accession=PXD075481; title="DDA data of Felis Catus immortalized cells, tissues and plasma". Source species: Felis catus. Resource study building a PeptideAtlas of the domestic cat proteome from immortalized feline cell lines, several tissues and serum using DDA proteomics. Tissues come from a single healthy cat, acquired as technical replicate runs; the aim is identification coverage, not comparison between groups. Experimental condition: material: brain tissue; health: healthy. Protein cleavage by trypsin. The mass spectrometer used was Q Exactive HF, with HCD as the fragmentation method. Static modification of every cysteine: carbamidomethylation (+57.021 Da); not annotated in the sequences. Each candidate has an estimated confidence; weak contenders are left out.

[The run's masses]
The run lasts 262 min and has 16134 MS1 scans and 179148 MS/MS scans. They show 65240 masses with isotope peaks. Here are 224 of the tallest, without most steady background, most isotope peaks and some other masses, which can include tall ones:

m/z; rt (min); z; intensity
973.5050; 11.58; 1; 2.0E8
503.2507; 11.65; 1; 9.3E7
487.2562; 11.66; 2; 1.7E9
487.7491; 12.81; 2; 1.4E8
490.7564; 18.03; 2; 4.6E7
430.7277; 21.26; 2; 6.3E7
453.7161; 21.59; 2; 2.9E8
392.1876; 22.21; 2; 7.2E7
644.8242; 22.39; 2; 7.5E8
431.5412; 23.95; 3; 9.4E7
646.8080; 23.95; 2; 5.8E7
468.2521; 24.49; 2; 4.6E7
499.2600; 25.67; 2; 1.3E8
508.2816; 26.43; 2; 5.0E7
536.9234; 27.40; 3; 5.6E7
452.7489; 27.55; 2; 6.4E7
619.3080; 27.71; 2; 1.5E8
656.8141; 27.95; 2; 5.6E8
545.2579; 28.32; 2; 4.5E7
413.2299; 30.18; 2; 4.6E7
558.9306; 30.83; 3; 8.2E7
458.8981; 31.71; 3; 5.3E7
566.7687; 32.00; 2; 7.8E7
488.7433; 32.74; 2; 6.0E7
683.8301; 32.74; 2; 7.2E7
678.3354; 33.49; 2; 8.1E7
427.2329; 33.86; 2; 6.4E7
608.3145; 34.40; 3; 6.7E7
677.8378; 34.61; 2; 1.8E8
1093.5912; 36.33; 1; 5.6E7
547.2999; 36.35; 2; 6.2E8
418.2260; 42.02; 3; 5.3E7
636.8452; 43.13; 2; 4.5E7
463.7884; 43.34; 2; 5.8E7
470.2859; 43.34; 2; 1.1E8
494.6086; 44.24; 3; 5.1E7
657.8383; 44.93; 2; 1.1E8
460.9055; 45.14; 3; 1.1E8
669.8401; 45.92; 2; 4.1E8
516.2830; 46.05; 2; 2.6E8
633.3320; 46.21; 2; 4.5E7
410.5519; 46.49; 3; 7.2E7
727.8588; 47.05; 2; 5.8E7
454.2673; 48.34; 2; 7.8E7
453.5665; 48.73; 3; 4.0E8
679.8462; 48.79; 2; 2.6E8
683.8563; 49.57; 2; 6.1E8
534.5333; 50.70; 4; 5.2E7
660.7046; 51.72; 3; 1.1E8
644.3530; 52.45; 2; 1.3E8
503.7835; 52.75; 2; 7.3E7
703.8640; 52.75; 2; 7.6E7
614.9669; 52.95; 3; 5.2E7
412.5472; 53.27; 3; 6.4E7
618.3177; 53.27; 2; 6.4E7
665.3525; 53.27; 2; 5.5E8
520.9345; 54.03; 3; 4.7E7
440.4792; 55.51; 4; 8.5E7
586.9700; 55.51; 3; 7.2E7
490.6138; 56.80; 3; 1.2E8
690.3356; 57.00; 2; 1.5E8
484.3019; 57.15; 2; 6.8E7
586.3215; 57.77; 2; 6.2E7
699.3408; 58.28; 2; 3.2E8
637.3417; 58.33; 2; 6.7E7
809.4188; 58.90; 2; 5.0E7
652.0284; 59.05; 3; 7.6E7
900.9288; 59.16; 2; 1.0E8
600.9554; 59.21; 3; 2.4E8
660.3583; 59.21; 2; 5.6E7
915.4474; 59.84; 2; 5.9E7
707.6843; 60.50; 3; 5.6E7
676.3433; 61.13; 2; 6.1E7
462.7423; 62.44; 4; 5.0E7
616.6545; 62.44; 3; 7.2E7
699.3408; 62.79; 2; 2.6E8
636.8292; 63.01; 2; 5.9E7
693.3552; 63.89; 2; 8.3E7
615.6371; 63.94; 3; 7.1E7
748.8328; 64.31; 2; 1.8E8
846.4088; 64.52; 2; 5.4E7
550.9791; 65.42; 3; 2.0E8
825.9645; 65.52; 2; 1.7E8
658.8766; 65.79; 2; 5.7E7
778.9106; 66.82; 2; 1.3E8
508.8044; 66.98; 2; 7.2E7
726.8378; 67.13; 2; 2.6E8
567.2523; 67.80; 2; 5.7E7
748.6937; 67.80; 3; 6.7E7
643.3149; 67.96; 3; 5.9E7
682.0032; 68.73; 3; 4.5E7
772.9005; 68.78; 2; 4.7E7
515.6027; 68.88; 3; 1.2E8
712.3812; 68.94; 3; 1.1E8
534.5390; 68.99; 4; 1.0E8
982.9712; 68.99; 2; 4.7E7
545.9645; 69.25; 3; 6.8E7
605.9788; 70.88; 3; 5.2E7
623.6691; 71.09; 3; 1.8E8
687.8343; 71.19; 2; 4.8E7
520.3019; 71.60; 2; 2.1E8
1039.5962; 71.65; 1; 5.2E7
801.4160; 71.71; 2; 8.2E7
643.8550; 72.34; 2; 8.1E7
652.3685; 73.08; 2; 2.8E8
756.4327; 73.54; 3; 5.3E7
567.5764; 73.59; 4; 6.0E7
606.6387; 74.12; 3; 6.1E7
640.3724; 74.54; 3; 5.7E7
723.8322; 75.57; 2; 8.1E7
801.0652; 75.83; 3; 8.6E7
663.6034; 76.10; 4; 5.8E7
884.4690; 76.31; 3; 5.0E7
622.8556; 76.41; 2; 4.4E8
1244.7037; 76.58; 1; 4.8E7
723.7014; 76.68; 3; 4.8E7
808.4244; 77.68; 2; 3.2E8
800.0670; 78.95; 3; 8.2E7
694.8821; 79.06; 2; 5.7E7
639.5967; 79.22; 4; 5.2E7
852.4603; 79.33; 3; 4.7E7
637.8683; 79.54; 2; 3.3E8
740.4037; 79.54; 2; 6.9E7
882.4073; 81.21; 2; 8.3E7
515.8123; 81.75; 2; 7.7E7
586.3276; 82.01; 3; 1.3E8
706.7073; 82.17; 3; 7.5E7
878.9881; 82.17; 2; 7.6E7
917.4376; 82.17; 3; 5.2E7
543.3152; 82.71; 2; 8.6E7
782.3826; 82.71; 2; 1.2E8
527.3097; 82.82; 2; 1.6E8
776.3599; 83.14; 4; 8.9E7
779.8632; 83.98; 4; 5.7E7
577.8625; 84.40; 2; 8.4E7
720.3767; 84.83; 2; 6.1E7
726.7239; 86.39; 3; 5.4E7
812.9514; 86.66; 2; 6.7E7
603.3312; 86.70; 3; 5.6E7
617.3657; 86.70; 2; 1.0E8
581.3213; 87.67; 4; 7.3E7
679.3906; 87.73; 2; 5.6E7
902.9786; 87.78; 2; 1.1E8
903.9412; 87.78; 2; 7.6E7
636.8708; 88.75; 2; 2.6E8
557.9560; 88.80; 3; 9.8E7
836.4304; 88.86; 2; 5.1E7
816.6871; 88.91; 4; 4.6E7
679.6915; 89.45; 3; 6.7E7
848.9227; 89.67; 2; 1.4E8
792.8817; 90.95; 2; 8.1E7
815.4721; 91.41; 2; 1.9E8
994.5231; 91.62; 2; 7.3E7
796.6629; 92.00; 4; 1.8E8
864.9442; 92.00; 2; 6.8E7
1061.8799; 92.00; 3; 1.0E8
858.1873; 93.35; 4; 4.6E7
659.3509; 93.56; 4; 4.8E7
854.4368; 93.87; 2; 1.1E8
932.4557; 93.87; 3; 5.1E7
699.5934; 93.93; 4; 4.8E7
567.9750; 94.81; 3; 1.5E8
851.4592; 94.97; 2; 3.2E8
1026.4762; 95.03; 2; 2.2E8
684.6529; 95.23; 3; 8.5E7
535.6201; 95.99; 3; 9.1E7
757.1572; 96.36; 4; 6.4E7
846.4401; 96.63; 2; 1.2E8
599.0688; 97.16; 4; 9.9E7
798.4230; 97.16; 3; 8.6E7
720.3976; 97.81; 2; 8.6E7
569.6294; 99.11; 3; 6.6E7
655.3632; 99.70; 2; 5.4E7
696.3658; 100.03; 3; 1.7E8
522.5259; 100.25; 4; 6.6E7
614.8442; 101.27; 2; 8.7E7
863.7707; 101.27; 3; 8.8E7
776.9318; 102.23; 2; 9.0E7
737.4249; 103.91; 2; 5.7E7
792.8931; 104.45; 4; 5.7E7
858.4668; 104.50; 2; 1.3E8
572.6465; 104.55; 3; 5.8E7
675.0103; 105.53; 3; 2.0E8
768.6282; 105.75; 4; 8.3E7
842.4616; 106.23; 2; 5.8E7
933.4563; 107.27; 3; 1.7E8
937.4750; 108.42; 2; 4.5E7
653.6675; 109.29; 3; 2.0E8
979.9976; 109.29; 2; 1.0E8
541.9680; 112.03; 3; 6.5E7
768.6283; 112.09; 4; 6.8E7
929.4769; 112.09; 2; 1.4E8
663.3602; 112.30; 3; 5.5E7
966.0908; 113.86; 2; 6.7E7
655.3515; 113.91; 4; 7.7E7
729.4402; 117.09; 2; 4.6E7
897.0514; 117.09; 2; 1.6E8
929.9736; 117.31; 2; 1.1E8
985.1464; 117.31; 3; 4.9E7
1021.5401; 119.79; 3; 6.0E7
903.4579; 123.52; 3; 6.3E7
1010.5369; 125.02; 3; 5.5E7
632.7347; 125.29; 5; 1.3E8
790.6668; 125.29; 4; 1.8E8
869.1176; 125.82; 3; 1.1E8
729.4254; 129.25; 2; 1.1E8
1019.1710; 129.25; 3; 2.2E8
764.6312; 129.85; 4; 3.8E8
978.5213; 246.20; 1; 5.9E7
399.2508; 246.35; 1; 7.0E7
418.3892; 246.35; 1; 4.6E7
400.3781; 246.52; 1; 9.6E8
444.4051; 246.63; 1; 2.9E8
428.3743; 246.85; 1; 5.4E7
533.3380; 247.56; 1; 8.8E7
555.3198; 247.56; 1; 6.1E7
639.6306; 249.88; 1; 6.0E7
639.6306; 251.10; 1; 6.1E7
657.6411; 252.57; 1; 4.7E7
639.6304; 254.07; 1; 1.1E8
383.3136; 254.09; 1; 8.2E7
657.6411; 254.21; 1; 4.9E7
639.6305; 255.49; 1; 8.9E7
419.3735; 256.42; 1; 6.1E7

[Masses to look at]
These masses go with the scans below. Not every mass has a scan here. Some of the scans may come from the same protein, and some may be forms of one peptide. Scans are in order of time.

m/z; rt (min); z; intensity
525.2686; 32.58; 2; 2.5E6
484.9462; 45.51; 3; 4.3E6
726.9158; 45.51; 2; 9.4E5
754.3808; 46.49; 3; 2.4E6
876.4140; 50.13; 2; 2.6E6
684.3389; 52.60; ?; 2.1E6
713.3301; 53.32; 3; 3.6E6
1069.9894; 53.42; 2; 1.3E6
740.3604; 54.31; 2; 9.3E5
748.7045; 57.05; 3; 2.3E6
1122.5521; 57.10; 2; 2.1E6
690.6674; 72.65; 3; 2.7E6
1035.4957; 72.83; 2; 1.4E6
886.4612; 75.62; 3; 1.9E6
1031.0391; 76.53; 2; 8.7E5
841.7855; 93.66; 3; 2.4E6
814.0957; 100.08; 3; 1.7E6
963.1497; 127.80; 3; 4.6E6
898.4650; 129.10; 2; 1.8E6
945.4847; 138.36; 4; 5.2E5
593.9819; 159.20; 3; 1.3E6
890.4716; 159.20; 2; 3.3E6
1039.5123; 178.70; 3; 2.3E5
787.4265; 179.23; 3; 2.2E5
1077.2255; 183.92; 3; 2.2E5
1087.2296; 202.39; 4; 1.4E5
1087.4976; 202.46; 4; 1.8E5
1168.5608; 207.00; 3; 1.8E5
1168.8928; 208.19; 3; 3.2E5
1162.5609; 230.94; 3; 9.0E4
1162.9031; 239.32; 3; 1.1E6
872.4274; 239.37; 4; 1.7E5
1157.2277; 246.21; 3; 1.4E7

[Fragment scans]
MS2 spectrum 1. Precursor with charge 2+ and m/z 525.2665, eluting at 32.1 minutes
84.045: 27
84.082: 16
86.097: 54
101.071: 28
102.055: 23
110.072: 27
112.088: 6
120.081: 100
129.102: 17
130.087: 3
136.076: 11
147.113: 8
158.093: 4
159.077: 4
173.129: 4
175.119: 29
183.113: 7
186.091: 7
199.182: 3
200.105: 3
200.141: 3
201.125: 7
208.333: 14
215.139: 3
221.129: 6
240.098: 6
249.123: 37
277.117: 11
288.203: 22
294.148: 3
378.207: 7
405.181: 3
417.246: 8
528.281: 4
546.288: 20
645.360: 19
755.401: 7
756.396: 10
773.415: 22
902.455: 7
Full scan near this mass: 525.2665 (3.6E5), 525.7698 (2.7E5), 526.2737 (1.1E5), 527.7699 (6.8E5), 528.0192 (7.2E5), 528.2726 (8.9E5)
Proposed peptide: FEQVEEIR (99%)
Protein: Syntaxin-1B (STX1B, A0ABI7XJ26)
Annotation: 175.119: y1 | 288.203: y2 | 417.246: y3 | 546.288: y4 | 645.360: y5 | 773.415: y6 | 902.455: y7 | 277.117: b2 | 405.181: b3 | 158.093: y1-NH3 | 528.281: y4-H2O | 755.401: y6-H2O | 756.396: y6-NH3 | 378.207: y6-H2O 2+ | 249.123: a2 | 84.045: E-H2O immonium | 86.097: L/I immonium | 101.071: Q immonium | 102.055: E immonium | 112.088: R-NH3 immonium | 120.081: F immonium

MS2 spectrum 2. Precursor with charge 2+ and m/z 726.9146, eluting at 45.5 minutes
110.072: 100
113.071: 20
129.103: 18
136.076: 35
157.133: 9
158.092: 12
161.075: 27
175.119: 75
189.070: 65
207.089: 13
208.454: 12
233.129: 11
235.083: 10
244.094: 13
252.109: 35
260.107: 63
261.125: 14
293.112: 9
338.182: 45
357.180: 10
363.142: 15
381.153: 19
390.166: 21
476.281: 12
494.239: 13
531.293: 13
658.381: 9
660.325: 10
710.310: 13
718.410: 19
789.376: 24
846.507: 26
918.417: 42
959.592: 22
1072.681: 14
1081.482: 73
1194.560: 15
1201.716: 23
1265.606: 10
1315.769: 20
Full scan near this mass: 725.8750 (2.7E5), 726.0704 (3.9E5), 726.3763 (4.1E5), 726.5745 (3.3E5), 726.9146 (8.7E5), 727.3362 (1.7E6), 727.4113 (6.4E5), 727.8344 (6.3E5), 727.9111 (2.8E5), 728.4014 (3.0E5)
Proposed peptide: HNEIIKLETSIR (99%)
Protein: Syntaxin-1B (STX1B, A0ABI7XJ26)
Annotation: 175.119: y1 | 476.281: y4 | 718.410: y6 | 846.507: y7 | 959.592: y8 | 1072.681: y9 | 1201.716: y10 | 1315.769: y11 | 658.381: y11 2+ | 252.109: b2 | 381.153: b3 | 494.239: b4 | 158.092: y1-NH3 | 235.083: b2-NH3 | 363.142: b3-H2O | 531.293: b9-NH3 2+ | 244.094: internal-NE | 357.180: internal-NEI | 110.072: H immonium
Likely interfering peptide: GMALYEEEQVER (2+), giving 189.070: b2 | 260.107: b3 | 789.376: y6 | 918.417: y7 | 1081.482: y8 | 1194.560: y9 | 1265.606: y10

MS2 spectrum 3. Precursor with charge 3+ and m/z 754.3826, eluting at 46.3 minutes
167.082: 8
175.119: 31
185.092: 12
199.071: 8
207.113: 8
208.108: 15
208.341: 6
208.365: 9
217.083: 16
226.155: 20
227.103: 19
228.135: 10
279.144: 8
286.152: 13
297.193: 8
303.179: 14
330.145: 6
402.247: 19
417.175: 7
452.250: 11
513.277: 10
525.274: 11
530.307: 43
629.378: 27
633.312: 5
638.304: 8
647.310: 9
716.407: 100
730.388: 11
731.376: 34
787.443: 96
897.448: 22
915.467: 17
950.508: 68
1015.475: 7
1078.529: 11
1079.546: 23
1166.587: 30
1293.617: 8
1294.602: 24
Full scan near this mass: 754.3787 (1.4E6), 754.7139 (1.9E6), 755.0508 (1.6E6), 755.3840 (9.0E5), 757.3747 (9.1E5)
Proposed peptide: QPAPKPEPSYSEYASVQVQR (99%)
Protein: Ig-like domain-containing protein (SIRPA, A0ABI8ALJ4)
Annotation: 175.119: y1 | 303.179: y2 | 402.247: y3 | 530.307: y4 | 629.378: y5 | 716.407: y6 | 787.443: y7 | 950.508: y8 | 1079.546: y9 | 1166.587: y10 | 286.152: y2-NH3 | 513.277: y4-NH3 | 208.108: b2-H2O | 279.144: b3-H2O | 730.388: b7-H2O | 731.376: b7-NH3 | 915.467: b9-NH3 | 1078.529: b10-NH3 | 1293.617: b12-H2O | 1294.602: b12-NH3 | 647.310: b12-H2O 2+ | 167.082: internal-PS-H2O | 185.092: internal-PS | 199.071: internal-SE-H2O | 217.083: internal-SE | 226.155: internal-PK | 227.103: internal-PE | 228.135: internal-VQ | 297.193: internal-APK | 452.250: internal-PKPE

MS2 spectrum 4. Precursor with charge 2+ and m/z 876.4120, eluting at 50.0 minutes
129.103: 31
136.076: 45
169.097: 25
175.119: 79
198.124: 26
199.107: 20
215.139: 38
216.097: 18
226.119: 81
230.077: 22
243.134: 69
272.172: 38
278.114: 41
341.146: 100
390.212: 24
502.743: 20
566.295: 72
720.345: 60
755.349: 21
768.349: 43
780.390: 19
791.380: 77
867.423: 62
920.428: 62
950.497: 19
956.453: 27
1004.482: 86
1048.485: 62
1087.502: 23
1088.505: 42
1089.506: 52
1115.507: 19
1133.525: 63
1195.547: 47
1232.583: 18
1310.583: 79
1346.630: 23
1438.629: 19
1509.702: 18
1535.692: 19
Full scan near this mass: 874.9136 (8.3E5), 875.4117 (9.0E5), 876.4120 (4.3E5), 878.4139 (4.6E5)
Proposed peptide: IEYNVEHSVDYVER (99%)
Protein: Syntaxin-1B (STX1B, A0ABI7XJ26)
Annotation: 175.119: y1 | 566.295: y4 | 780.390: y6 | 867.423: y7 | 1004.482: y8 | 502.743: y8 2+ | 1133.525: y9 | 1232.583: y10 | 1346.630: y11 | 1509.702: y12 | 755.349: y12 2+ | 243.134: b2 | 1115.507: y9-H2O | 215.139: a2 | 136.076: Y immonium

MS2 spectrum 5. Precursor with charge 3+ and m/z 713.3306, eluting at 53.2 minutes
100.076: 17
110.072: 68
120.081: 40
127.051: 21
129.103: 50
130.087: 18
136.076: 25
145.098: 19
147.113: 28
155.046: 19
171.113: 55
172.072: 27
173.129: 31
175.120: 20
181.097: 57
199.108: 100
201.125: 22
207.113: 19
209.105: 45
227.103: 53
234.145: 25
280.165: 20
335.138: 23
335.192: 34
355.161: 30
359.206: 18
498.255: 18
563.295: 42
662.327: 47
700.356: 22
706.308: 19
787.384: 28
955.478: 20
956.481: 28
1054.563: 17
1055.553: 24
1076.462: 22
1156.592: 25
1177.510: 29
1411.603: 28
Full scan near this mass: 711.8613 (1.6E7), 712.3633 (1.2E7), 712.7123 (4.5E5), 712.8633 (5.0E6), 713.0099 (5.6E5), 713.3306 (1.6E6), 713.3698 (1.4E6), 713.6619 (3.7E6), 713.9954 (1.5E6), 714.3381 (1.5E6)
Proposed peptide: ATPEQTVSFTCESHGFSPR (90%)
Protein: Ig-like domain-containing protein (SIRPA, A0ABI8ALJ4)
Annotation: 175.120: y1 | 359.206: y3 | 563.295: y5 | 700.356: y6 | 787.384: y7 | 1076.462: y9 | 1177.510: y10 | 1411.603: y12 | 706.308: y12 2+ | 145.098: a2 | 355.161: internal-PEQ | 110.072: H immonium | 120.081: F immonium

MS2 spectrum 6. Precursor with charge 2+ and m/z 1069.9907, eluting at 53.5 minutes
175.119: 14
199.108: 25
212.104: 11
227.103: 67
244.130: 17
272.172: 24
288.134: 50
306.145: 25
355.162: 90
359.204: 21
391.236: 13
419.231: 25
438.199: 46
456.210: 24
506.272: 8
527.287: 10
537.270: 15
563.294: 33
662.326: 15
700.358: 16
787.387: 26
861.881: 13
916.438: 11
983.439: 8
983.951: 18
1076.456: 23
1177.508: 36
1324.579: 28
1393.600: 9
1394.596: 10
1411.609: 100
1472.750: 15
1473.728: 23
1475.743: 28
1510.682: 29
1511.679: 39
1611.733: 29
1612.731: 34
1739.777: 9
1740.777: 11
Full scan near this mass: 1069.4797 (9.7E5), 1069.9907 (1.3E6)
Proposed peptide: ATPEQTVSFTCESHGFSPR picked at isotope +1 (98%)
Protein: Ig-like domain-containing protein (SIRPA, A0ABI8ALJ4)
Annotation: 175.119: y1 | 272.172: y2 | 359.204: y3 | 506.272: y4 | 563.294: y5 | 700.358: y6 | 787.387: y7 | 916.438: y8 | 1076.456: y9 | 1177.508: y10 | 1324.579: y11 | 1411.609: y12 | 1510.682: y13 | 1611.733: y14 | 1739.777: y15 | 983.439: y17 2+ | 1393.600: y12-H2O | 1394.596: y12-NH3 | 861.881: y15-NH3 2+ | 199.108: internal-TP | 227.103: internal-PE | 355.162: internal-PEQ | 456.210: internal-TPEQ | 1511.679: y13 iso1 | 1612.731: y14 iso1 | 1740.777: y15 iso1

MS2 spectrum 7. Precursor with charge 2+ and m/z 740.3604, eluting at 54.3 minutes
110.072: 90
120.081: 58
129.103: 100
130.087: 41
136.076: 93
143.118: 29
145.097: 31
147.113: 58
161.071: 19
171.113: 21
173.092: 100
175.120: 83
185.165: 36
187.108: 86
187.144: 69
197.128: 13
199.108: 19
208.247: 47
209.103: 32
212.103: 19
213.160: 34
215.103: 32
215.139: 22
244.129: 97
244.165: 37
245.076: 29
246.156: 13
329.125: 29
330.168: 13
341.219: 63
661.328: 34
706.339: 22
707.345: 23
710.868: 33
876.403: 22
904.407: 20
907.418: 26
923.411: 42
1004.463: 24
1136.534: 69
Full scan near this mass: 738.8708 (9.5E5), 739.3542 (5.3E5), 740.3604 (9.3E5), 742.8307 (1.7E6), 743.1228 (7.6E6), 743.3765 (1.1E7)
Proposed peptide: TIDFVDVNESNAR (90%)
Protein: Glutamine amidotransferase-like class 1 domain-containing protein 1 (GATD1, A0ABI7W649)
Annotation: 175.120: y1 | 246.156: y2 | 904.407: y8 | 215.139: b2 | 330.168: b3 | 197.128: b2-H2O | 187.144: a2 | 120.081: F immonium

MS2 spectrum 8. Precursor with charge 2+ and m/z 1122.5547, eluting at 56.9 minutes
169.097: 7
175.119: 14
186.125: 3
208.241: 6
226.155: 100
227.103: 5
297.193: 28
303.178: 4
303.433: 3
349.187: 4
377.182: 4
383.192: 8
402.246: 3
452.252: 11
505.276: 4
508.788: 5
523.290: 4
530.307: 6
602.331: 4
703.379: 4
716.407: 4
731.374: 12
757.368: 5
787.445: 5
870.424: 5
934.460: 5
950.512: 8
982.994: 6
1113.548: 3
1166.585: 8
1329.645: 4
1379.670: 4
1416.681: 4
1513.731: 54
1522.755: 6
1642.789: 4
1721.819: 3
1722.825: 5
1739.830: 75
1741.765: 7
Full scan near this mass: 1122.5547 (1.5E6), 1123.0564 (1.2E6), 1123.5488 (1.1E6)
Compared with scan 3, this peptide measures about 17.03 Da lighter. Shared peaks include that scan's y1, y2, y3, y4, y6, y7, y8 and y10.
Proposed peptide: (pyro)-QPAPKPEPSYSEYASVQVQR (99%)
Protein: Ig-like domain-containing protein (SIRPA, A0ABI8ALJ4)
Annotation: 175.119: y1 | 303.178: y2 | 402.246: y3 | 530.307: y4 | 716.407: y6 | 787.445: y7 | 950.512: y8 | 1166.585: y10 | 1329.645: y11 | 1416.681: y12 | 1513.731: y13 | 757.368: y13 2+ | 1642.789: y14 | 1739.830: y15 | 870.424: y15 2+ | 934.460: y16 2+ | 982.994: y17 2+ | 377.182: b4 | 505.276: b5 | 602.331: b6 | 731.374: b7 | 1721.819: y15-H2O | 349.187: a4 | 703.379: a7 | 1113.548: p-H2O 2+ | 169.097: internal-PA | 226.155: internal-PK | 227.103: internal-PE | 297.193: internal-APK | 452.252: internal-PKPE | 1722.825: y15-H2O iso1

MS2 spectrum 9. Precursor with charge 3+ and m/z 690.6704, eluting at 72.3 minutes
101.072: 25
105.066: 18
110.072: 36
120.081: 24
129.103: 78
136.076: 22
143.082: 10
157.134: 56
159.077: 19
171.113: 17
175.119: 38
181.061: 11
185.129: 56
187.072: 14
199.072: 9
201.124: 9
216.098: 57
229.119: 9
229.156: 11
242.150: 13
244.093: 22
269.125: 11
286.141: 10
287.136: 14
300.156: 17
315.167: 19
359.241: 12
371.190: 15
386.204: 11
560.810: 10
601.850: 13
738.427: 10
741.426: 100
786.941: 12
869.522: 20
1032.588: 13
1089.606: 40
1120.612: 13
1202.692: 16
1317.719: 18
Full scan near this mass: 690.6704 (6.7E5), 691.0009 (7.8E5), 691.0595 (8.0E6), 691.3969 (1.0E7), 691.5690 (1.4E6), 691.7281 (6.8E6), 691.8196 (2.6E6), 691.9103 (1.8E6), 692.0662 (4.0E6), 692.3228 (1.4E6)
Proposed peptide: DAGANFSASEPDAVHVVLDR (90%)
Protein: Glutamine amidotransferase-like class 1 domain-containing protein 1 (GATD1, A0ABI7W649)
Annotation: 175.119: y1 | 738.427: y6 | 1120.612: y10 | 560.810: y10 2+ | 187.072: b2 | 244.093: b3 | 386.204: y3-NH3 | 159.077: a2 | 216.098: a3 | 286.141: internal-DAV | 110.072: H immonium | 120.081: F immonium
Likely interfering peptide: IASQVAALDLGYKPGVEAIR (3+), giving 185.129: b2 | 359.241: y3 | 741.426: y7 | 869.522: y8 | 1032.588: y9 | 1089.606: y10 | 1202.692: y11 | 1317.719: y12

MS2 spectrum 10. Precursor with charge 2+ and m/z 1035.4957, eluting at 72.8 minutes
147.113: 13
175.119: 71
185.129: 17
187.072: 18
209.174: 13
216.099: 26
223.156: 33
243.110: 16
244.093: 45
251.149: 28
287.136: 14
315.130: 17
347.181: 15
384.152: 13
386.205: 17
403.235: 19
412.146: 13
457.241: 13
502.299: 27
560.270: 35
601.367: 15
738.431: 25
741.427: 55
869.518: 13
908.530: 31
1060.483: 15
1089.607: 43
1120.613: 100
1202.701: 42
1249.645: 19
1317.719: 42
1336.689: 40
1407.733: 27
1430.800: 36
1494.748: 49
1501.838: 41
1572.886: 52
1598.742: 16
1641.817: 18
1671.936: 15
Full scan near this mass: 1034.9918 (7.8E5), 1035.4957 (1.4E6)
The same neutral mass as scan 9, at another charge. The peaks in common include scan 9's b2, b3, y1, y6 and y10.
Proposed peptide: DAGANFSASEPDAVHVVLDR (99%)
Protein: Glutamine amidotransferase-like class 1 domain-containing protein 1 (GATD1, A0ABI7W649)
Annotation: 175.119: y1 | 403.235: y3 | 502.299: y4 | 601.367: y5 | 738.431: y6 | 908.530: y8 | 1120.613: y10 | 1249.645: y11 | 1336.689: y12 | 1407.733: y13 | 1494.748: y14 | 1641.817: y15 | 187.072: b2 | 244.093: b3 | 315.130: b4 | 386.205: y3-NH3 | 412.146: b5-NH3 | 216.099: a3 | 287.136: a4 | 243.110: internal-GAN

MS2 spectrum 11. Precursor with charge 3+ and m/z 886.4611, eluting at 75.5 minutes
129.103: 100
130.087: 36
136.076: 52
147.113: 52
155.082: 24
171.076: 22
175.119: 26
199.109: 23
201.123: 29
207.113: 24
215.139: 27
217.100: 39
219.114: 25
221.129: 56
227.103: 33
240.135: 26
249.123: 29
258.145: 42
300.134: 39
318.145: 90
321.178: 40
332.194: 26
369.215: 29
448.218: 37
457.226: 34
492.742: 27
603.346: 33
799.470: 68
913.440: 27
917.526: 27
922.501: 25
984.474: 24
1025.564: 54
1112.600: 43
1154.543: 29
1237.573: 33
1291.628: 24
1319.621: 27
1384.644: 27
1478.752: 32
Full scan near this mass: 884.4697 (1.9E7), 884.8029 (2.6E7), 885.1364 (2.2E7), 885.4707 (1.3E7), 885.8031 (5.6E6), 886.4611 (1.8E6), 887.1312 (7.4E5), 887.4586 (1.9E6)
Proposed peptide: SLRDEGPSAASTFIISPEPVTAVGQK (90%)
Protein: Microtubule-associated protein (MAP4, A0ABI8AQJ9)
Annotation: 147.113: y1 | 332.194: y3 | 603.346: y6 | 799.470: y8 | 1025.564: y10 | 1112.600: y11 | 201.123: b2 | 913.440: b9 | 457.226: b9 2+ | 984.474: b10 | 492.742: b10 2+ | 1319.621: b13 | 129.103: y1-H2O | 130.087: y1-NH3 | 258.145: y2-NH3 | 448.218: b9-H2O 2+ | 1154.543: b12-H2O | 1291.628: a13 | 155.082: internal-GP | 199.109: internal-PE-CO | 221.129: internal-TF-CO | 227.103: internal-PE | 249.123: internal-TF | 369.215: internal-PVTA

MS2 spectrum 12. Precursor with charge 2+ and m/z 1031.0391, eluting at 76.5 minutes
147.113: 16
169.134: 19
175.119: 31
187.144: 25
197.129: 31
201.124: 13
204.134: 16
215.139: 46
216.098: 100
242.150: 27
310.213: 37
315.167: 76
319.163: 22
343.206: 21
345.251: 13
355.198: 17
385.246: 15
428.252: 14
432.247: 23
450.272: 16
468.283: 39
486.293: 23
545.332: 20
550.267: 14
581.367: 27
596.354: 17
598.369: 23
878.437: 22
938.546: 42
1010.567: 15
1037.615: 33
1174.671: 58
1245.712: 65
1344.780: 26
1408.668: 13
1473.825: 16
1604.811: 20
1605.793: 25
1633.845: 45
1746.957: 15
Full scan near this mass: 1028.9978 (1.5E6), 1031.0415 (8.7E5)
Proposed peptide: SQVICEVAHVTLQGGPPLR (99%)
Protein: Ig-like domain-containing protein (SIRPA, A0ABI8ALJ4)
Annotation: 175.119: y1 | 596.354: y6 | 938.546: y9 | 1037.615: y10 | 1174.671: y11 | 1245.712: y12 | 1344.780: y13 | 1473.825: y14 | 1633.845: y15 | 216.098: b2 | 315.167: b3 | 428.252: b4 | 187.144: internal-TL-CO | 197.129: internal-TL-H2O | 201.124: internal-VT | 215.139: internal-TL | 242.150: internal-LQ

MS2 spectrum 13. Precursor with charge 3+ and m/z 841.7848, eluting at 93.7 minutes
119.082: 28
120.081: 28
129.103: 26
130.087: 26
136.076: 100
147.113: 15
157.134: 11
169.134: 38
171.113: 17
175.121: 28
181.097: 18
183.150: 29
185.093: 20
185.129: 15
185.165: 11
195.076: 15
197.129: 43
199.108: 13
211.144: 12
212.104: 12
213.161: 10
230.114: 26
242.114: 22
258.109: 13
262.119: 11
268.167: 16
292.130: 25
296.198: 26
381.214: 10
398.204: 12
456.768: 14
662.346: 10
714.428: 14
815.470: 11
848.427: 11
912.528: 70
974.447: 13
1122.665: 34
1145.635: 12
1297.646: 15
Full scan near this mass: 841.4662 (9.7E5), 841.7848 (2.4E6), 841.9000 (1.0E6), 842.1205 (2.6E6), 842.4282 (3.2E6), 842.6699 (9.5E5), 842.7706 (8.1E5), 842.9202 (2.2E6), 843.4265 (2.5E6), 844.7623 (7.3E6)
Proposed peptide: TQPVVLGTASADHTALLWSIETGR (60%); else none of these (40%)
Protein: WD repeat-containing protein 37 (WDR37, A0ABI7YR18), if the peptide is right
Annotation: 175.121: y1 | 662.346: y6 | 848.427: y7 | 1145.635: y10 | 230.114: b2 | 212.104: b2-H2O
Likely interfering peptide: LAQQYYLVYQEPIPTAQLVQR (3+), giving 185.129: b2 | 714.428: y6 | 815.470: y7 | 912.528: y8 | 1122.665: y10

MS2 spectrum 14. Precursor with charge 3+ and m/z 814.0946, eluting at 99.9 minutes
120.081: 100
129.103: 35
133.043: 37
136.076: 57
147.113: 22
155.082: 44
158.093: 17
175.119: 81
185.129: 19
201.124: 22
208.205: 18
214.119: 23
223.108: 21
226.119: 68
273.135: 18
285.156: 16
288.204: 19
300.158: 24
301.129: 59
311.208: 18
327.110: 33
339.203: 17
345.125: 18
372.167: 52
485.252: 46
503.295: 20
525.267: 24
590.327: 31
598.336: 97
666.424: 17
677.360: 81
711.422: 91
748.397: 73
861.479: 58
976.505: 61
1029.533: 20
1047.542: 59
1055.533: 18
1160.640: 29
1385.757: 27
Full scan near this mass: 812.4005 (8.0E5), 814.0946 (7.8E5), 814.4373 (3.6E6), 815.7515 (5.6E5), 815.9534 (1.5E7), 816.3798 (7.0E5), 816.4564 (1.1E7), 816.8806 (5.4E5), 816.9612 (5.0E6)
Proposed peptide: YHALLIPSCPGALADLASSGSLAR (99%)
Protein: Glutamine amidotransferase-like class 1 domain-containing protein 1 (GATD1, A0ABI7W649)
Annotation: 175.119: y1 | 503.295: y5 | 590.327: y6 | 677.360: y7 | 748.397: y8 | 861.479: y9 | 976.505: y10 | 1047.542: y11 | 1160.640: y12 | 1385.757: y15 | 301.129: b2 | 372.167: b3 | 485.252: b4 | 598.336: b5 | 711.422: b6 | 1055.533: b9 | 158.093: y1-NH3 | 1029.533: y11-H2O | 273.135: a2 | 155.082: internal-PG | 185.129: internal-AL | 201.124: internal-SL | 226.119: internal-PGA | 300.158: internal-LAD | 327.110: internal-PSC-H2O | 339.203: internal-PGAL | 345.125: internal-PSC | 525.267: internal-PGALAD | 133.043: C(cam) immonium | 136.076: Y immonium

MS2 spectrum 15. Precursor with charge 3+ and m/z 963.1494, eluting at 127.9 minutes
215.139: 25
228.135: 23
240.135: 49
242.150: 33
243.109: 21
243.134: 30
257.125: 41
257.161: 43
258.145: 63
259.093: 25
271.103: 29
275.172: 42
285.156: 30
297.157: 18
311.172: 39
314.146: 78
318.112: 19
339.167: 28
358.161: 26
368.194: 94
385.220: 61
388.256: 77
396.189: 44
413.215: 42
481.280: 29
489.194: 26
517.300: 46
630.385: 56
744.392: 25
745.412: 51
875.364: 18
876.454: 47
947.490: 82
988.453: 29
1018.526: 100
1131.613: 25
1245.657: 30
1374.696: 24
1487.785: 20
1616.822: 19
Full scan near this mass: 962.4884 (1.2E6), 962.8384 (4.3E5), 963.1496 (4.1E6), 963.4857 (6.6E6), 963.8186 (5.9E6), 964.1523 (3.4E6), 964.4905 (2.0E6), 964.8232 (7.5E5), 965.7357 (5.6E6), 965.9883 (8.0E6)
Proposed peptide: AGQGVLTEEEEKELENLAAMDLELQK (99%)
Protein: Secretogranin-1 (CHGB, A0ABI7X7Z4)
Annotation: 275.172: y2 | 388.256: y3 | 517.300: y4 | 630.385: y5 | 745.412: y6 | 876.454: y7 | 947.490: y8 | 1018.526: y9 | 1131.613: y10 | 1245.657: y11 | 1374.696: y12 | 1487.785: y13 | 744.392: y13 2+ | 1616.822: y14 | 257.125: b3 | 314.146: b4 | 413.215: b5 | 257.161: y2-H2O | 258.145: y2-NH3 | 396.189: b5-NH3 | 385.220: a5 | 215.139: internal-LT | 228.135: internal-NL | 242.150: internal-LQ | 243.109: internal-GQG | 243.134: internal-EL | 259.093: internal-EE | 285.156: internal-QGV | 318.112: internal-AMD | 358.161: internal-DLE

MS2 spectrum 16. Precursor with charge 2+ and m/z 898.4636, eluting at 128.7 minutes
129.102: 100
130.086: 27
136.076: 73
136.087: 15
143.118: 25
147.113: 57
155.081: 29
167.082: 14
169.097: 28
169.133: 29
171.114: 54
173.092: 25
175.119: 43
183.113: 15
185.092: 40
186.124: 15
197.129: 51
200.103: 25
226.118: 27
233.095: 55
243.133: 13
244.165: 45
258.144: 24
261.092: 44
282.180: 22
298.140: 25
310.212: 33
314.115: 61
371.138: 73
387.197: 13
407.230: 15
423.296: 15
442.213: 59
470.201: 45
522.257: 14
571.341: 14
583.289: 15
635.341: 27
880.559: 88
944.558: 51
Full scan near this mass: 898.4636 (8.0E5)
Proposed peptide: EMVDTYLPVILDM(ox)IK (90%)
Protein: Prosaposin (PSAP, A0ABI7YHN0)
Annotation: 147.113: y1 | 407.230: y3 | 522.257: y4 | 635.341: y5 | 944.558: y8 | 261.092: b2 | 129.102: y1-H2O | 130.086: y1-NH3 | 571.341: y5-CH4SO | 233.095: a2 | 310.212: internal-LPV | 423.296: internal-LPVI | 136.076: Y immonium

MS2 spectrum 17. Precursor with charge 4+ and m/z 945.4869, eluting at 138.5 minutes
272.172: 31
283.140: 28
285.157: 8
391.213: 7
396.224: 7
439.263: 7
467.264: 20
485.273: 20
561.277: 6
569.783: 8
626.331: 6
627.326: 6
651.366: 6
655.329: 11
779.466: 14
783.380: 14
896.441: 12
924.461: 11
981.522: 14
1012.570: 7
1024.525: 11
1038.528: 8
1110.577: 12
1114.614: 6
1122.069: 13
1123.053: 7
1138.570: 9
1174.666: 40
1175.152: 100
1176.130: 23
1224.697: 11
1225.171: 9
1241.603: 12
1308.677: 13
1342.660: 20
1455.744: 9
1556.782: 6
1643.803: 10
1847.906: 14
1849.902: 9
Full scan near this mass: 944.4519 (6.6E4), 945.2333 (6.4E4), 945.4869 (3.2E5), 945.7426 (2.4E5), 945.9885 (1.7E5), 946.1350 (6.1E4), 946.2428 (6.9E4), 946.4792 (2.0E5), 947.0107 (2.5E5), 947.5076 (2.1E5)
Proposed peptide: FQEHLQLQNLGINPANIGFSTLTM(ox)GSDKFICIR (40%); else none of these (60%)
Annotation: 1038.528: y8 | 896.441: y15 2+ | 655.329: b5 | 783.380: b6 | 1024.525: b8 | 1138.570: b9 | 569.783: b9 2+ | 626.331: b10 2+ | 1308.677: b11 | 1342.660: b24 2+ | 561.277: b9-NH3 2+ | 627.326: a5 | 1110.577: a9

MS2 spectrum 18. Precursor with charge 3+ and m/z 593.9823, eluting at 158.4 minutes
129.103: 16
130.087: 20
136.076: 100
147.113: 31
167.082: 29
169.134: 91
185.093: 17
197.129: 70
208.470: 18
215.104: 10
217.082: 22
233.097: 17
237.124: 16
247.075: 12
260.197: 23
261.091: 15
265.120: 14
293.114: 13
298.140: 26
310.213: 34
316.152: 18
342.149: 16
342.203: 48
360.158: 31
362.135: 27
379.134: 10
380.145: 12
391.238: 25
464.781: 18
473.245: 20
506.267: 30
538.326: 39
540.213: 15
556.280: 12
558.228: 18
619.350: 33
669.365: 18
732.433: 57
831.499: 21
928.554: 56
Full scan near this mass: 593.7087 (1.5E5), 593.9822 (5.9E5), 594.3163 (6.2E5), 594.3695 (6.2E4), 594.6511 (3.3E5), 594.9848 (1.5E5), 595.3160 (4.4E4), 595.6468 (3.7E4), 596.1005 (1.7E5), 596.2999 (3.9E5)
Against scan 16, the neutral mass is about 15.99 Da lighter. The peaks in common include that scan's b2 and y1. Moved by the same mass: scan 16's y3 to 391.238, y4 to 506.267, y5 to 619.350, y8 to 928.554.
Proposed peptide: EMVDTYLPVILDMIK (99%)
Protein: Prosaposin (PSAP, A0ABI7YHN0)
Annotation: 147.113: y1 | 260.197: y2 | 391.238: y3 | 506.267: y4 | 619.350: y5 | 732.433: y6 | 831.499: y7 | 928.554: y8 | 464.781: y8 2+ | 261.091: b2 | 360.158: b3 | 129.103: y1-H2O | 130.087: y1-NH3 | 342.149: b3-H2O | 558.228: b5-H2O | 233.097: a2 | 169.134: internal-PV-CO | 197.129: internal-PV | 215.104: internal-VD | 217.082: internal-DT | 237.124: internal-TY-CO | 247.075: internal-DM | 265.120: internal-TY | 298.140: internal-VDT-H2O | 310.213: internal-LPV | 316.152: internal-VDT | 342.203: internal-ILD | 362.135: internal-DTY-H2O | 380.145: internal-DTY | 473.245: internal-ILDM | 538.326: internal-PVILD | 669.365: internal-PVILDM | 136.076: Y immonium

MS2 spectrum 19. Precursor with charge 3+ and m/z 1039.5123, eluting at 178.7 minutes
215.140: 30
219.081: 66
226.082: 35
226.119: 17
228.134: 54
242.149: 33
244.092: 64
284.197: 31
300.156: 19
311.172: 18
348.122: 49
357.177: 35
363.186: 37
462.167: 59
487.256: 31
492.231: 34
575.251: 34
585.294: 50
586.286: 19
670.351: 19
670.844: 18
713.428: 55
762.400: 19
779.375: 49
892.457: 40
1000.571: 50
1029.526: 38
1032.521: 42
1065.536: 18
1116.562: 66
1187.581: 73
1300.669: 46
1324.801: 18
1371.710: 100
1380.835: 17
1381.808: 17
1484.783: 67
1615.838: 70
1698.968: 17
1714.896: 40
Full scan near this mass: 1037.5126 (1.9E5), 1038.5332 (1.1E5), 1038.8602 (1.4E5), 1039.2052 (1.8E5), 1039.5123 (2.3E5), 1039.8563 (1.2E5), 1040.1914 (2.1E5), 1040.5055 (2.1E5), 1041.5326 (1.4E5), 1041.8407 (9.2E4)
Proposed peptide: SMENIELGLSEAQVMLALASHLSTVESEK (99%)
Protein: Kinesin light chain (KLC4, A0ABI8AI97)
Annotation: 363.186: y3 | 492.231: y4 | 779.375: y7 | 892.457: y8 | 1029.526: y9 | 1116.562: y10 | 1187.581: y11 | 1300.669: y12 | 1371.710: y13 | 1484.783: y14 | 1615.838: y15 | 1714.896: y16 | 1065.536: y20 2+ | 219.081: b2 | 348.122: b3 | 462.167: b4 | 575.251: b5 | 585.294: y11-H2O 2+ | 226.082: internal-EN-H2O | 228.134: internal-NI | 244.092: internal-EN | 284.197: internal-LGL | 300.156: internal-ELG | 357.177: internal-ENI

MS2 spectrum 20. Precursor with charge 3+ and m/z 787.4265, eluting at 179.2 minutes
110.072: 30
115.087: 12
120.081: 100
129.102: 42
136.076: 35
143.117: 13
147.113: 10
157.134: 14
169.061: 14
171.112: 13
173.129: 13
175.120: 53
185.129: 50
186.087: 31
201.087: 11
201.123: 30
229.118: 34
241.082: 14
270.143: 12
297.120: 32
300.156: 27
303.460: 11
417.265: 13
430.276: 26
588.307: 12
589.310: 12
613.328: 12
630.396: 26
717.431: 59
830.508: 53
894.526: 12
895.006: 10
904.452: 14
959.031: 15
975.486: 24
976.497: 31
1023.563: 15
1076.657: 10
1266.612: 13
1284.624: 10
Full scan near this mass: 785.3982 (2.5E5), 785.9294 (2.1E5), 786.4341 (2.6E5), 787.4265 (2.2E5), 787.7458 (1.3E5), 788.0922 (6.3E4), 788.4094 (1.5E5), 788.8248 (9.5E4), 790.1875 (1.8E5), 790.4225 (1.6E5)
Proposed peptide: EGQEEVLDRLDFVLSSLAALR (90%)
Protein: Regulator of microtubule dynamics protein 3 (RMDN3, A0ABI7XJ25)
Annotation: 175.120: y1 | 430.276: y4 | 630.396: y6 | 717.431: y7 | 830.508: y8 | 1076.657: y10 | 894.526: y16 2+ | 959.031: y17 2+ | 1023.563: y18 2+ | 1284.624: b11 | 169.061: b2-H2O | 297.120: b3-H2O | 1266.612: b11-H2O | 157.134: internal-LA-CO | 173.129: internal-LS-CO | 185.129: internal-LA | 186.087: internal-GQ | 201.123: internal-LS | 229.118: internal-EV | 120.081: F immonium

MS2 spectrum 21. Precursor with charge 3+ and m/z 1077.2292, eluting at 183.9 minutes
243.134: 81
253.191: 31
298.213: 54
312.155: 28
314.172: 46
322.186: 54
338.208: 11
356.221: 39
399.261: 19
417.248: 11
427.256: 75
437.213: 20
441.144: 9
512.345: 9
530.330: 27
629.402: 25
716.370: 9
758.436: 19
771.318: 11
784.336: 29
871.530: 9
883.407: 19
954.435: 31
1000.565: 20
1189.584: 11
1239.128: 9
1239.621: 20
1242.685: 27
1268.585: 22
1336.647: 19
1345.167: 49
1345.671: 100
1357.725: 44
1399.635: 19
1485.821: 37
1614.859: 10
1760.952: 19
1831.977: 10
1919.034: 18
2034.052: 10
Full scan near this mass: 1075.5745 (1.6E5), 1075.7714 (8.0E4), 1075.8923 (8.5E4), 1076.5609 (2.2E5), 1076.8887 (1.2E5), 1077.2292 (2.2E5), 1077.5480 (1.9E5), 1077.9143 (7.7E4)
Proposed peptide: LALELPDVTNEDSAFQKDLEELEVILRE picked at isotope +1 (98%)
Protein: Regulator of microtubule dynamics protein 3 (RMDN3, A0ABI7XJ25)
Annotation: 417.248: y3 | 530.330: y4 | 629.402: y5 | 758.436: y6 | 871.530: y7 | 1000.565: y8 | 1242.685: y10 | 1357.725: y11 | 1485.821: y12 | 1760.952: y14 | 1831.977: y15 | 1919.034: y16 | 2034.052: y17 | 1189.584: y20 2+ | 1239.128: y21 2+ | 1345.167: y23 2+ | 298.213: b3 | 427.256: b4 | 1336.647: y23-NH3 2+ | 399.261: a4 | 243.134: internal-LE | 312.155: internal-PDV | 314.172: internal-ALE | 338.208: internal-LEL-H2O | 356.221: internal-LEL | 1239.621: y21 2+ iso1 | 1345.671: y23 2+ iso1

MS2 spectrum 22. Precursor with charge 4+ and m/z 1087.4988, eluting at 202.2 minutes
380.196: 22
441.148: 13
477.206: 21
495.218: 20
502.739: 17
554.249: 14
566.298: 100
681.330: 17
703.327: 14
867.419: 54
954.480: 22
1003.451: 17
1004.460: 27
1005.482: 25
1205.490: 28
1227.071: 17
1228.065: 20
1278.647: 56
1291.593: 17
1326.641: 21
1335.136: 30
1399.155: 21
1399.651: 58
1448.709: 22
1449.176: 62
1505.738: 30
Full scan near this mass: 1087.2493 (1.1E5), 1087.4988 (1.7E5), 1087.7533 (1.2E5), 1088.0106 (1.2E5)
Proposed peptide: ELHDM(ox)FVDMAMLVESQ(deam)GEMIDRIEYNVEHSVDYVER picked at isotope +1 (40%); else ELHDMFVDM(ox)AMLVESQGEMIDRIEYNVEHSVDYVER picked at isotope +2 (20%); else ELHDM(ox)FVDMAMLVESQGEMIDRIEYNVEHSVDYVER picked at isotope +2 (20%); else ELHDM(ox)FVDMAMLVESQGEMIDRIEYN(deam)VEHSVDYVER picked at isotope +1 (5%); else none of these (15%)
Protein: Syntaxin-1B (STX1B, A0ABI7XJ26)
Annotation (first sequence): 566.298: y4 | 681.330: y5 | 867.419: y7 | 1004.460: y8 | 502.739: y8 2+ | 954.480: y15 2+ | 1227.071: y20 2+ | 1291.593: y21 2+ | 1335.136: y22 2+ | 1399.651: y23 2+ | 1449.176: y24 2+ | 1505.738: y25 2+ | 380.196: b3 | 495.218: b4 | 1205.490: b10 | 1003.451: y16-NH3 2+ | 477.206: b4-H2O

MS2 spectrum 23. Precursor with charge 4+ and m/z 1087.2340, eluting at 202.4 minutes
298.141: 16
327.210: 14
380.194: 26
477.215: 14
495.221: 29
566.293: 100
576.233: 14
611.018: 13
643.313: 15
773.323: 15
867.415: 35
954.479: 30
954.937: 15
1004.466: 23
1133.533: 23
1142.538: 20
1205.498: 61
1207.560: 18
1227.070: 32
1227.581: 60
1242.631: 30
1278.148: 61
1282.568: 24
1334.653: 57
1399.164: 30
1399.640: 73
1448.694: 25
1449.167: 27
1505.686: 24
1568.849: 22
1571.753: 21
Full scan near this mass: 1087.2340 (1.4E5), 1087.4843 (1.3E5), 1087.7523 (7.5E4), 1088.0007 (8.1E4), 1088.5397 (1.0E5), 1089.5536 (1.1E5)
Proposed peptide: ELHDMFVDM(ox)AMLVESQ(deam)GEMIDRIEYNVEHSVDYVER (50%); else ELHDM(ox)FVDMAMLVESQ(deam)GEMIDRIEYNVEHSVDYVER (15%); else ELHDMFVDM(ox)AMLVESQGEMIDRIEYN(deam)VEHSVDYVER (10%); else ELHDMFVDMAM(ox)LVESQ(deam)GEMIDRIEYNVEHSVDYVER (5%); else none of these (20%)
Protein: Syntaxin-1B (STX1B, A0ABI7XJ26), if the peptide is right
Annotation (first sequence): 566.293: y4 | 867.415: y7 | 1004.466: y8 | 1133.533: y9 | 954.479: y15 2+ | 1227.070: y20 2+ | 1399.640: y23 2+ | 1449.167: y24 2+ | 1505.686: y25 2+ | 380.194: b3 | 495.221: b4 | 773.323: b6 | 1205.498: b10 | 1282.568: y21-H2O 2+ | 477.215: b4-H2O | 1227.581: y20 2+ iso1

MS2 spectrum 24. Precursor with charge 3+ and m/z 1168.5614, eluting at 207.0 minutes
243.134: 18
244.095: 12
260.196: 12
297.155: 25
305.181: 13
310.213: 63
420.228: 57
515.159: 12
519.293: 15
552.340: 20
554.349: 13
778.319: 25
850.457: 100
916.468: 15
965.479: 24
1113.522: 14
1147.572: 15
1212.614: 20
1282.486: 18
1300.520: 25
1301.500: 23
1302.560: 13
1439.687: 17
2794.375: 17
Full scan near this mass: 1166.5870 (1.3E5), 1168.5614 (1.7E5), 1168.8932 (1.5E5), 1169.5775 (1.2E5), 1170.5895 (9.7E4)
Proposed peptide: QCDQFVTEYEPVLIEVLVEVM(ox)DPSFVCLK picked at isotope +1 (85%); else none of these (15%)
Protein: Prosaposin (PSAP, A0ABI7YHN0)
Annotation: 260.196: y2 | 420.228: y3 | 519.293: y4 | 850.457: y7 | 965.479: y8 | 1439.687: y12 | 778.319: b6 | 1300.520: b10 | 515.159: b4-NH3 | 1282.486: b10-H2O | 243.134: internal-IE | 244.095: internal-DQ | 310.213: internal-PVL | 552.340: internal-PVLIE

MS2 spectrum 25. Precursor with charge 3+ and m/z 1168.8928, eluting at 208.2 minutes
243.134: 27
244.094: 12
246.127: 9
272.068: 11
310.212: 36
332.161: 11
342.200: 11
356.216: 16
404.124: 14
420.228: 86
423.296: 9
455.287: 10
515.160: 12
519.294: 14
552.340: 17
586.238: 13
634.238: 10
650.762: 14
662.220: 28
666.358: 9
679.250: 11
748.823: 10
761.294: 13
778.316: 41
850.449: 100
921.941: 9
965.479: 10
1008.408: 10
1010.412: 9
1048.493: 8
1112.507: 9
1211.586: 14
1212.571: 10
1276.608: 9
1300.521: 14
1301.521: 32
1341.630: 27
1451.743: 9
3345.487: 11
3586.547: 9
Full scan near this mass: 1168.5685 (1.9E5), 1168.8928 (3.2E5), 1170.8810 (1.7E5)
Proposed peptide: QCDQFVTEYEPVLIEVLVEVM(ox)DPSFVCLK picked at isotope +2 (90%)
Protein: Prosaposin (PSAP, A0ABI7YHN0)
Annotation: 420.228: y3 | 519.294: y4 | 666.358: y5 | 850.449: y7 | 965.479: y8 | 1112.507: y9 | 1211.586: y10 | 404.124: b3 | 679.250: b5 | 778.316: b6 | 1008.408: b8 | 1300.521: b10 | 272.068: b2-NH3 | 515.160: b4-NH3 | 662.220: b5-NH3 | 761.294: b6-NH3 | 243.134: internal-IE | 244.094: internal-DQ | 310.212: internal-PVL | 332.161: internal-PSF | 342.200: internal-IEV | 356.216: internal-LIE | 423.296: internal-PVLI | 455.287: internal-VLIE | 552.340: internal-PVLIE | 1301.521: b10 iso1

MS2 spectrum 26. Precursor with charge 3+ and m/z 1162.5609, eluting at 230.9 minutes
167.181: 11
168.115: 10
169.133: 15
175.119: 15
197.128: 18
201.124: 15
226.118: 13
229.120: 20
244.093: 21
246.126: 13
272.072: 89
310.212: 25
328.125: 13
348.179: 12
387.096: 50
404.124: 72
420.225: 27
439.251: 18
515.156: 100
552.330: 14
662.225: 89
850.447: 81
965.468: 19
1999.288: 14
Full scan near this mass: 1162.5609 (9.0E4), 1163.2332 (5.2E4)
Proposed peptide: (pyro)-QCDQFVTEYEPVLIEVLVEVM(ox)DPSFVCLK (90%)
Protein: Prosaposin (PSAP, A0ABI7YHN0)
Annotation: 420.225: y3 | 850.447: y7 | 965.468: y8 | 272.072: b2 | 387.096: b3 | 515.156: b4 | 662.225: b5 | 169.133: internal-PV-CO | 197.128: internal-PV | 201.124: internal-VT | 244.093: internal-DQ | 310.212: internal-PVL | 404.124: internal-CDQ

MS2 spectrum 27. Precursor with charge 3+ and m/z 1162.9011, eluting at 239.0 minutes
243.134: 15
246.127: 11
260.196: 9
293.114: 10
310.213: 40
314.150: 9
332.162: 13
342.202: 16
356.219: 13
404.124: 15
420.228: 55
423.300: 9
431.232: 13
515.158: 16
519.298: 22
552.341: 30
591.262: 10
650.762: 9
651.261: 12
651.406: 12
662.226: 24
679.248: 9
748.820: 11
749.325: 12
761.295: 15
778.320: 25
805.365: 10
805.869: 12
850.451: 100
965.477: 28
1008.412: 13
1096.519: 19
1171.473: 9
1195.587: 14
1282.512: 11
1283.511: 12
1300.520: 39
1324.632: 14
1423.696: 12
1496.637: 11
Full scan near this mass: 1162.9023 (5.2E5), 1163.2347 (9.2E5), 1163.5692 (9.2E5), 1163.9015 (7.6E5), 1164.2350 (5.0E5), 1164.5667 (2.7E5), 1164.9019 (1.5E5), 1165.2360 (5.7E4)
Compared with scan 26, this peptide measures about 1.02 Da heavier. The peaks in common include that scan's y3, y7 and y8.
Proposed peptide: QCDQFVTEYEPVLIEVLVEVMDPSFVCLK (99%)
Protein: Prosaposin (PSAP, A0ABI7YHN0)
Annotation: 260.196: y2 | 420.228: y3 | 519.298: y4 | 850.451: y7 | 965.477: y8 | 1096.519: y9 | 1195.587: y10 | 1324.632: y11 | 1423.696: y12 | 404.124: b3 | 679.248: b5 | 778.320: b6 | 1008.412: b8 | 1171.473: b9 | 1300.520: b10 | 1496.637: b12 | 515.158: b4-NH3 | 662.226: b5-NH3 | 761.295: b6-NH3 | 1282.512: b10-H2O | 243.134: internal-IE | 293.114: internal-EY | 310.213: internal-PVL | 314.150: internal-PSF-H2O | 332.162: internal-PSF | 342.202: internal-IEV | 356.219: internal-LIE | 423.300: internal-PVLI | 431.232: internal-PSFV | 552.341: internal-PVLIE | 591.262: internal-PSFVC | 651.406: internal-PVLIEV | 1283.511: b10-H2O iso1

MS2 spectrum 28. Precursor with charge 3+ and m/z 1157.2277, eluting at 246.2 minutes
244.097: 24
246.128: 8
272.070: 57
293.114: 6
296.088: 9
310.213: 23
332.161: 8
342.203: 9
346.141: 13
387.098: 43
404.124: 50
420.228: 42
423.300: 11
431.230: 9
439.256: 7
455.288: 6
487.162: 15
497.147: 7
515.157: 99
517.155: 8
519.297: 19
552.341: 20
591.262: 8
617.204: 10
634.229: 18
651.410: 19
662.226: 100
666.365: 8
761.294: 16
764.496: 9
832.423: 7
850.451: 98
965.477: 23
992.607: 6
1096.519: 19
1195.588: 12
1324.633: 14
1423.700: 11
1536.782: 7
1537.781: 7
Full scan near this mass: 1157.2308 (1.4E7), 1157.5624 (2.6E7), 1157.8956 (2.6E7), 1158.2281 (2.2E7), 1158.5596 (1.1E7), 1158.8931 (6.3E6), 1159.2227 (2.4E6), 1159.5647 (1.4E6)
Compared with scan 26, this peptide measures about 16.00 Da lighter. Recurring here: that scan's b2, b3, b4, b5, y3, y7 and y8.
Proposed peptide: (pyro)-QCDQFVTEYEPVLIEVLVEVMDPSFVCLK (99%)
Protein: Prosaposin (PSAP, A0ABI7YHN0)
Annotation: 420.228: y3 | 519.297: y4 | 666.365: y5 | 850.451: y7 | 965.477: y8 | 1096.519: y9 | 1195.588: y10 | 1324.633: y11 | 1423.700: y12 | 1536.782: y13 | 272.070: b2 | 387.098: b3 | 515.157: b4 | 662.226: b5 | 761.294: b6 | 497.147: b4-H2O | 487.162: a4 | 634.229: a5 | 293.114: internal-EY | 310.213: internal-PVL | 332.161: internal-PSF | 342.203: internal-IEV | 404.124: internal-CDQ | 423.300: internal-PVLI | 431.230: internal-PSFV | 439.256: internal-EPVL | 455.288: internal-VLIE | 552.341: internal-PVLIE | 591.262: internal-PSFVC | 651.410: internal-PVLIEV | 1537.781: y13 iso1

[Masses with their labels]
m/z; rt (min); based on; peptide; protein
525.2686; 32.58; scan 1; FEQVEEIR; STX1B
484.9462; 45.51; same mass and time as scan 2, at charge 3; HNEIIKLETSIR; STX1B
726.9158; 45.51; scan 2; HNEIIKLETSIR; STX1B
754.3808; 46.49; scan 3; QPAPKPEPSYSEYASVQVQR; SIRPA
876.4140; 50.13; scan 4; IEYNVEHSVDYVER; STX1B
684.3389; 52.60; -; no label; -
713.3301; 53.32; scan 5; ATPEQTVSFTCESHGFSPR; SIRPA
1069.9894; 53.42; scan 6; ATPEQTVSFTCESHGFSPR picked at isotope +1; SIRPA
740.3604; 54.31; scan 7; TIDFVDVNESNAR; GATD1
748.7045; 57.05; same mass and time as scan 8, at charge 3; (pyro)-QPAPKPEPSYSEYASVQVQR; SIRPA
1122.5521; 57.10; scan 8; (pyro)-QPAPKPEPSYSEYASVQVQR; SIRPA
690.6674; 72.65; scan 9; DAGANFSASEPDAVHVVLDR; GATD1
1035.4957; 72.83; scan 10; DAGANFSASEPDAVHVVLDR; GATD1
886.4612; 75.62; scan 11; SLRDEGPSAASTFIISPEPVTAVGQK; MAP4
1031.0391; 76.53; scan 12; SQVICEVAHVTLQGGPPLR; SIRPA
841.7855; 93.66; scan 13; TQPVVLGTASADHTALLWSIETGR (uncertain); WDR37, if the peptide is right
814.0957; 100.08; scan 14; YHALLIPSCPGALADLASSGSLAR; GATD1
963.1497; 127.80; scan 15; AGQGVLTEEEEKELENLAAMDLELQK; CHGB
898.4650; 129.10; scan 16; EMVDTYLPVILDM(ox)IK; PSAP
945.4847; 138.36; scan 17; FQEHLQLQNLGINPANIGFSTLTM(ox)GSDKFICIR (only a guess); -
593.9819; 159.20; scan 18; EMVDTYLPVILDMIK; PSAP
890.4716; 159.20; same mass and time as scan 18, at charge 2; EMVDTYLPVILDMIK; PSAP
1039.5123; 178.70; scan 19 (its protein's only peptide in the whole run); SMENIELGLSEAQVMLALASHLSTVESEK; KLC4 (rests on one peptide)
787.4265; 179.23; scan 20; EGQEEVLDRLDFVLSSLAALR; RMDN3
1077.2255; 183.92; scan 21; LALELPDVTNEDSAFQKDLEELEVILRE picked at isotope +1; RMDN3
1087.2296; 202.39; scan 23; ELHDMFVDM(ox)AMLVESQ(deam)GEMIDRIEYNVEHSVDYVER (only a guess); STX1B, if the peptide is right
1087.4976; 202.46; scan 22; ELHDM(ox)FVDMAMLVESQ(deam)GEMIDRIEYNVEHSVDYVER picked at isotope +1 (modification uncertain); STX1B
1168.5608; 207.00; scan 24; QCDQFVTEYEPVLIEVLVEVM(ox)DPSFVCLK picked at isotope +1; PSAP
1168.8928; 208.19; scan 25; QCDQFVTEYEPVLIEVLVEVM(ox)DPSFVCLK picked at isotope +2; PSAP
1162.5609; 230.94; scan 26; (pyro)-QCDQFVTEYEPVLIEVLVEVM(ox)DPSFVCLK; PSAP
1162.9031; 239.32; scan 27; QCDQFVTEYEPVLIEVLVEVMDPSFVCLK; PSAP
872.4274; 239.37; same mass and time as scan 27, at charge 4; QCDQFVTEYEPVLIEVLVEVMDPSFVCLK; PSAP
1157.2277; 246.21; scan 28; (pyro)-QCDQFVTEYEPVLIEVLVEVMDPSFVCLK; PSAP

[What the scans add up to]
- Scans 1, 2, 4 and 22: 4 peptides of Syntaxin-1B (STX1B, A0ABI7XJ26). These scans cover residues 33-40 and 198-245 of its 288 residues. Scan 23 may belong here too.
- Scans 3, 5, 6, 8 and 12: 3 peptides of Ig-like domain-containing protein (SIRPA, A0ABI8ALJ4). These scans cover residues 160-178, 224-242 and 493-512 of its 513 residues.
- Scans 7, 9, 10 and 14: 3 peptides of Glutamine amidotransferase-like class 1 domain-containing protein 1 (GATD1, A0ABI7W649). These scans cover residues 50-62, 86-109 and 175-194 of its 224 residues.
- Scans 16, 18, 24, 25, 26, 27 and 28: 2 peptides of Prosaposin (PSAP, A0ABI7YHN0). These scans cover residues 155-169 and 497-525 of its 571 residues.
- Scans 20 and 21: 2 peptides of Regulator of microtubule dynamics protein 3 (RMDN3, A0ABI7XJ25). These scans cover residues 85-105 and 466-493 of its 493 residues.